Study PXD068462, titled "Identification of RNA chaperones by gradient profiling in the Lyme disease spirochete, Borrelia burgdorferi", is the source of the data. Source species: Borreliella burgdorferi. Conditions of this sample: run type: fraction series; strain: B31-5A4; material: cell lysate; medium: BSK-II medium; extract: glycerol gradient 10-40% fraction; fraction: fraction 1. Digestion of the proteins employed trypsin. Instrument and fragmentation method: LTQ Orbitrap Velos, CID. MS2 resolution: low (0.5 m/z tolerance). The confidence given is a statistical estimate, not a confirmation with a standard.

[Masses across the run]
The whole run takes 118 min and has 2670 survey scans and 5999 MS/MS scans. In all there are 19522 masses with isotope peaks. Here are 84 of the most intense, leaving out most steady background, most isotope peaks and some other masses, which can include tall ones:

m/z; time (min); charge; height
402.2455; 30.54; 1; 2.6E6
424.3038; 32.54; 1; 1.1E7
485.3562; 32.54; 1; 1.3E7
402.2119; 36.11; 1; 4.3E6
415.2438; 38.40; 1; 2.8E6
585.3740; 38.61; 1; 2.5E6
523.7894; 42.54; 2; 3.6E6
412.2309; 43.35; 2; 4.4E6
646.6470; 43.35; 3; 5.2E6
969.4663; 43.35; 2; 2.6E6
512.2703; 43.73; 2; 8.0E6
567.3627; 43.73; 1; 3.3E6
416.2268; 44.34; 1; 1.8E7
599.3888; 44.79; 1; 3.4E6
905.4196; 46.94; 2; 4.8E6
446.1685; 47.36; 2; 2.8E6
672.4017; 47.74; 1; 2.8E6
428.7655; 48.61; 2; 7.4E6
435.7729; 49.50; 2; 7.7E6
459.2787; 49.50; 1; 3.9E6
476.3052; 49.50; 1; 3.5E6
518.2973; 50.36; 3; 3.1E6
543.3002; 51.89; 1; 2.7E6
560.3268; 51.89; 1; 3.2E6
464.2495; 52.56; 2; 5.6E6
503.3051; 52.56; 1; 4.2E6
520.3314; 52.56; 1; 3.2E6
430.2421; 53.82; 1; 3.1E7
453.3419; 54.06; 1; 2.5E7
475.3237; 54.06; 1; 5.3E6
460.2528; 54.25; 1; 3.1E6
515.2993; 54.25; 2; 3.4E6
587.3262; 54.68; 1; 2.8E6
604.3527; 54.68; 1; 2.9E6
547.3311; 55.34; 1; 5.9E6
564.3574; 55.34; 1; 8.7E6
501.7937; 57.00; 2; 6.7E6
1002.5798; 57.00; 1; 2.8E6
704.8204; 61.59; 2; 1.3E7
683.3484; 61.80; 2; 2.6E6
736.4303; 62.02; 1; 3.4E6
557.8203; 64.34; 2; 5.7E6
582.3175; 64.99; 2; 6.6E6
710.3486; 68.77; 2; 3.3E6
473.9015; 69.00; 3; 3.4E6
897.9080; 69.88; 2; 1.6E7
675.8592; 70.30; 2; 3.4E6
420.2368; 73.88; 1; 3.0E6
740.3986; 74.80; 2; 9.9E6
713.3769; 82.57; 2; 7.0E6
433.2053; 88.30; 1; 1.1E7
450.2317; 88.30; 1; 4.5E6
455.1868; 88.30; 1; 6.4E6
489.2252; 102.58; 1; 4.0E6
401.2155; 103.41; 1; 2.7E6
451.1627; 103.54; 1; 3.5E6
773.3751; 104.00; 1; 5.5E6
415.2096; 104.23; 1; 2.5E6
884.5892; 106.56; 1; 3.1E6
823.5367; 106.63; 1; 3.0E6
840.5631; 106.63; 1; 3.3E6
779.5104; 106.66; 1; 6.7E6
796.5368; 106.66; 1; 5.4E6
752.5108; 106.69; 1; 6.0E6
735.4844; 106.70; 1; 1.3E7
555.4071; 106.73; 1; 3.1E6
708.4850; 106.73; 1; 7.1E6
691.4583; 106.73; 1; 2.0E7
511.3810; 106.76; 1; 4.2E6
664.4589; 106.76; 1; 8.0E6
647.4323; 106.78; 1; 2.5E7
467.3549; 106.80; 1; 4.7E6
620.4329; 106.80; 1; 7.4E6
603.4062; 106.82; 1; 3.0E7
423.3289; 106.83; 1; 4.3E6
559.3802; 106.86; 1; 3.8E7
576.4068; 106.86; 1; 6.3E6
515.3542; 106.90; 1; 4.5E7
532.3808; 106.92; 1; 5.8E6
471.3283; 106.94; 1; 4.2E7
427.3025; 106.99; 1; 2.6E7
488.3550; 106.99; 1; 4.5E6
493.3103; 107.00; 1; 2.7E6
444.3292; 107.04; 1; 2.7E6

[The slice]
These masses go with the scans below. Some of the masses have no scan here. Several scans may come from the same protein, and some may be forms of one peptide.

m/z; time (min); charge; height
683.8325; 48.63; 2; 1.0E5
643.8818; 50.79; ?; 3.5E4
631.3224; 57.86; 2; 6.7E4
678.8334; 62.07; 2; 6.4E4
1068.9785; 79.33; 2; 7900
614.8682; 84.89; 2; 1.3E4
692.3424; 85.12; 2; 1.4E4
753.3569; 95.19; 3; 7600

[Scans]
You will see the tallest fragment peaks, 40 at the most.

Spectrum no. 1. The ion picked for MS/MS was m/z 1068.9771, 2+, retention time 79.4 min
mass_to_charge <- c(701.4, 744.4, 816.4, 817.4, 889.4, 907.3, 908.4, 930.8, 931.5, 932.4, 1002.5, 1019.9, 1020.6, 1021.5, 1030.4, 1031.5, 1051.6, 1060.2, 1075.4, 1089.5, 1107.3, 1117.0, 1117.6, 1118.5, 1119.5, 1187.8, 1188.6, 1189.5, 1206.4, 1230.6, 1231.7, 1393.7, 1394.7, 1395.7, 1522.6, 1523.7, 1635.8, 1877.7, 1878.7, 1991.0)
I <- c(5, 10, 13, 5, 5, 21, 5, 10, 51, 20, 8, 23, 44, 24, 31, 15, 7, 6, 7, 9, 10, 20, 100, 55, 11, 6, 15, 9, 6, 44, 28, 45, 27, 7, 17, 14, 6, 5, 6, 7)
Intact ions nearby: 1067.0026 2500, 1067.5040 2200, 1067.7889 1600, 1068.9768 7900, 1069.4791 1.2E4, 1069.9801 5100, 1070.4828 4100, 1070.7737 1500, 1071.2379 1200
Best hit: ADADELEYLSVDDYYDLK - 0.99
From: Uncharacterized protein (BB_0238, O51254)
Labelled peaks:
701.4  y5
816.4  y6
931.5  y7
1030.4  y8
1117.6  y9
1230.6  y10
1393.7  y11
1522.6  y12
1635.8  y13
744.4  b7
907.3  b8
1020.6  b9
1107.3  b10
1206.4  b11
1877.7  b16
1991.0  b17
889.4  b8-18
1002.5  b9-18
1089.5  b10-18
1188.6  b11-18
1060.2  p-18(2+)
817.4  y6 iso1
908.4  b8 iso1
932.4  y7 iso1
1021.5  b9 iso1
1031.5  y8 iso1
1118.5  y9 iso1
1189.5  b11-18 iso1
1231.7  y10 iso1
1394.7  y11 iso1
1523.7  y12 iso1
1878.7  b16 iso1

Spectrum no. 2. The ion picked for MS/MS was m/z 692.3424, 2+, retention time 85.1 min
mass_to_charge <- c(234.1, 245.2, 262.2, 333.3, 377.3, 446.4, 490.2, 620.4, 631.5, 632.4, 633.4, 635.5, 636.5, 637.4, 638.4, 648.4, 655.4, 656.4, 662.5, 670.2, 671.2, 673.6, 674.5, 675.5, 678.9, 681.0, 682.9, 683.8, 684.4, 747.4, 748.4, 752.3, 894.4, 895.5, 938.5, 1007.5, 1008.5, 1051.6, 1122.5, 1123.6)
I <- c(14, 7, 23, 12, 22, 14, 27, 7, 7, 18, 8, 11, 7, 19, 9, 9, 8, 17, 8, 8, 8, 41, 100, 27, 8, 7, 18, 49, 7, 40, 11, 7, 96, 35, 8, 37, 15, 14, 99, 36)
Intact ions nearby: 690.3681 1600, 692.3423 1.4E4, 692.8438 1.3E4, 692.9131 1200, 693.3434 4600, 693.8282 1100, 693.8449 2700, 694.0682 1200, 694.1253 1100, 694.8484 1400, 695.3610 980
Best hit: NFDLFDSVIADK - 0.99
From: Uncharacterized protein (BB_0238, O51254)
Labelled peaks:
333.3  y3
446.4  y4
632.4  y6
747.4  y7
894.4  y8
1007.5  y9
635.5  y11(2+)
377.3  b3
490.2  b4
637.4  b5
752.3  b6
938.5  b8
1051.6  b9
620.4  b5-17
234.1  a2
262.2  b2 or y2
1122.5  y10 or b10
683.8  p-18(2+)
633.4  y6 iso1
638.4  b5 iso1
748.4  y7 iso1
895.5  y8 iso1
1008.5  y9 iso1

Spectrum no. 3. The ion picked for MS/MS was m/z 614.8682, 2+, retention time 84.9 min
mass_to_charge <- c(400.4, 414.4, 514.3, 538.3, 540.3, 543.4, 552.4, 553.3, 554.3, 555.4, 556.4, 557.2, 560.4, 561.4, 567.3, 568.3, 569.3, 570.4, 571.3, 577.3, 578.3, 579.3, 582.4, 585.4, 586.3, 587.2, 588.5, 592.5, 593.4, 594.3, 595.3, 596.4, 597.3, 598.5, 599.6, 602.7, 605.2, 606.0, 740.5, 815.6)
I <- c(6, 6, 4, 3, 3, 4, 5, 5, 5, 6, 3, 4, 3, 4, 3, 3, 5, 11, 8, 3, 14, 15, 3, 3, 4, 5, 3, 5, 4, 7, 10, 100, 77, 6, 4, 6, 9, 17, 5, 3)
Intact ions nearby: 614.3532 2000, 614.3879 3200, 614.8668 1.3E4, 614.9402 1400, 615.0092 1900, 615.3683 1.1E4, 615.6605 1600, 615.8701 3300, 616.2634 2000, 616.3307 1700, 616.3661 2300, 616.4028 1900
Best hit: LDFLGIGVAPVK - 0.90
From: Probable endolytic peptidoglycan transglycosylase RlpA (rlpA, O51677)
Labelled peaks:
414.4  y4
570.4  y6
740.5  y8
815.6  b8
606.0  p-18(2+)

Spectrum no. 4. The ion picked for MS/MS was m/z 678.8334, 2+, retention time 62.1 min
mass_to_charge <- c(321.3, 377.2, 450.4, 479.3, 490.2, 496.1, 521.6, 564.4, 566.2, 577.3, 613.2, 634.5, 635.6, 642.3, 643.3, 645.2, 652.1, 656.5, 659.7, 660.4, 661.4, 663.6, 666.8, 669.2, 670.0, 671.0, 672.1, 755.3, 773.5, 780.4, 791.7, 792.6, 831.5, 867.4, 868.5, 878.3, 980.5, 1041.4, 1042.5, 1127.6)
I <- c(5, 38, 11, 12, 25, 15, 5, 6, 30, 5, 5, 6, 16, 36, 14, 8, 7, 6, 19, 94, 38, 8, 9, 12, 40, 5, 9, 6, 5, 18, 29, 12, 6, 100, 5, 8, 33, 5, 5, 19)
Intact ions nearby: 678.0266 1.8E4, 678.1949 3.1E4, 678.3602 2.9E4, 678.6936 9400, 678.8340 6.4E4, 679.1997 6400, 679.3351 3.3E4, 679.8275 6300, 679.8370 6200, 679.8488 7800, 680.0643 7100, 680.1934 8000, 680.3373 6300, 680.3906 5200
Best hit: NDFISTLSSASSK - 0.99
From: Uncharacterized protein (BB_0238, O51254)
Labelled peaks:
321.3  y3
479.3  y5
566.2  y6
780.4  y8
867.4  y9
980.5  y10
1127.6  y11
564.4  y11(2+)
377.2  b3
490.2  b4
577.3  b5
878.3  b8
773.5  b7-18
670.0  p-18(2+)
868.5  y9 iso1

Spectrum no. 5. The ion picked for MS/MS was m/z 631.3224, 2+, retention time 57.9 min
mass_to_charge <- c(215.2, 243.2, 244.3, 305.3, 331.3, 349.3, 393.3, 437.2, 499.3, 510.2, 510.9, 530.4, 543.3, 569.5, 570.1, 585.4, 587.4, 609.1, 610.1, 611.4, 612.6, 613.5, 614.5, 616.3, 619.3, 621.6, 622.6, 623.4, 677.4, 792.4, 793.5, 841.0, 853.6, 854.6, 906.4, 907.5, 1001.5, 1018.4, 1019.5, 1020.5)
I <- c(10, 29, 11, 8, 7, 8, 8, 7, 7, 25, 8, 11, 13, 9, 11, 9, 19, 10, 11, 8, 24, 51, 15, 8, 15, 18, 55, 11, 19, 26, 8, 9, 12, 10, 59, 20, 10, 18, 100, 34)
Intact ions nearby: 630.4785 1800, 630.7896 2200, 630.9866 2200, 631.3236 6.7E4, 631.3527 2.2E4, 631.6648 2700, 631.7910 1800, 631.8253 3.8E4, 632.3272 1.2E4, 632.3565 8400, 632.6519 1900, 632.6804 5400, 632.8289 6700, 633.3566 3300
Best hit: IEINDFTNAPK - 0.99
From: Uncharacterized protein (BB_0238, O51254)
Labelled peaks:
530.4  y5
677.4  y6
792.4  y7
906.4  y8
1019.5  y9
510.2  y9(2+)
243.2  b2
585.4  b5
1018.4  b9
215.2  a2
1001.5  b9-17 or y9-18
622.6  p-18(2+)
793.5  y7 iso1
907.5  y8 iso1
1020.5  y9 iso1

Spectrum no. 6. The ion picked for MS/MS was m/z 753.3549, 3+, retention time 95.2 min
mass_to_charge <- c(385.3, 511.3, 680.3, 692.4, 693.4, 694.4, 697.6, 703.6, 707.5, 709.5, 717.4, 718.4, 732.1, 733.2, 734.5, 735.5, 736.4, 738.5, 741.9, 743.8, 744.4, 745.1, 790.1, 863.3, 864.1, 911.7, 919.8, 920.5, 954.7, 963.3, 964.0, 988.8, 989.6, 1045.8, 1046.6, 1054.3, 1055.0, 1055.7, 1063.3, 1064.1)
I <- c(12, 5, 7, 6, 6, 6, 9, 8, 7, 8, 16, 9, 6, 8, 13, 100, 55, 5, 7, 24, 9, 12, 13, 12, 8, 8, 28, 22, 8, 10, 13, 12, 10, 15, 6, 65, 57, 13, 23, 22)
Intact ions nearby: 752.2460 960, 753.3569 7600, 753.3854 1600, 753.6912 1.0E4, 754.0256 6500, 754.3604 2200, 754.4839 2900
Best hit: QTLIFTTEDDNNWFLSSIN - 0.60
From: Uncharacterized protein (BB_0238, O51254), if the peptide is right
Labelled peaks:
680.3  y6
790.1  b13(2+)
863.3  b14(2+)
919.8  b15(2+)
954.7  b16-18(2+)
1055.0  b18-18(2+)

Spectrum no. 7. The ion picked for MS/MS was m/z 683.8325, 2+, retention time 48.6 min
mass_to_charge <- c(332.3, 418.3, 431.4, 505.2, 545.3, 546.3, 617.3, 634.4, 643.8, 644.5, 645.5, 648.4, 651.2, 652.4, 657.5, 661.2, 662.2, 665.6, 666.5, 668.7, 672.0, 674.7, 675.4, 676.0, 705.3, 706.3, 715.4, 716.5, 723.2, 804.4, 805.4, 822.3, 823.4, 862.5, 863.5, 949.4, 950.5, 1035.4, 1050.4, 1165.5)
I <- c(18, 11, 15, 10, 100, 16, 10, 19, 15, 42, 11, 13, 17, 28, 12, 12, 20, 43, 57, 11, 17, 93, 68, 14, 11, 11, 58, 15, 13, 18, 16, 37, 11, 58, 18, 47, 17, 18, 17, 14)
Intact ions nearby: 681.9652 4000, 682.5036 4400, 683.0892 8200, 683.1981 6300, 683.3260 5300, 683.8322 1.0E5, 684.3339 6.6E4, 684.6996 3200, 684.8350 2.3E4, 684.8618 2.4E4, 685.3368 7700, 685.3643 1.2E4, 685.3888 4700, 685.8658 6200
Best hit: SNDTSFAVNVNAK - 0.99
From: Uncharacterized protein (BB_0238, O51254)
Labelled peaks:
431.4  y4
545.3  y5
644.5  y6
715.4  y7
862.5  y8
949.4  y9
1050.4  y10
1165.5  y11
418.3  b4
505.2  b5
652.4  b6
723.2  b7
822.3  b8
1035.4  b10
705.3  b7-18
706.3  b7-17
804.4  b8-18
674.7  p-18(2+)
546.3  y5 iso1
645.5  y6 iso1
716.5  y7 iso1
823.4  b8 iso1
863.5  y8 iso1
950.5  y9 iso1

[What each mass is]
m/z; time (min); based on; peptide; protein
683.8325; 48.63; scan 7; SNDTSFAVNVNAK; Uncharacterized protein (O51254)
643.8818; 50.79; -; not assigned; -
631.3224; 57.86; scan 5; IEINDFTNAPK; Uncharacterized protein (O51254)
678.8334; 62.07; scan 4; NDFISTLSSASSK; Uncharacterized protein (O51254)
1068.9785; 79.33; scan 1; ADADELEYLSVDDYYDLK; Uncharacterized protein (O51254)
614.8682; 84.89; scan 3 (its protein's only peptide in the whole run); LDFLGIGVAPVK; rlpA (rests on one peptide)
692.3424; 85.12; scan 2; NFDLFDSVIADK; Uncharacterized protein (O51254)
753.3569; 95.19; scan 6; QTLIFTTEDDNNWFLSSIN (uncertain); Uncharacterized protein (O51254), if the peptide is right

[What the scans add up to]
- Scans 1, 2, 4, 5 and 7: 5 peptides of Uncharacterized protein (BB_0238, O51254). These scans cover residues 110-120, 152-163, 174-204 and 211-223 of its 256 residues. Scan 6 may belong here too.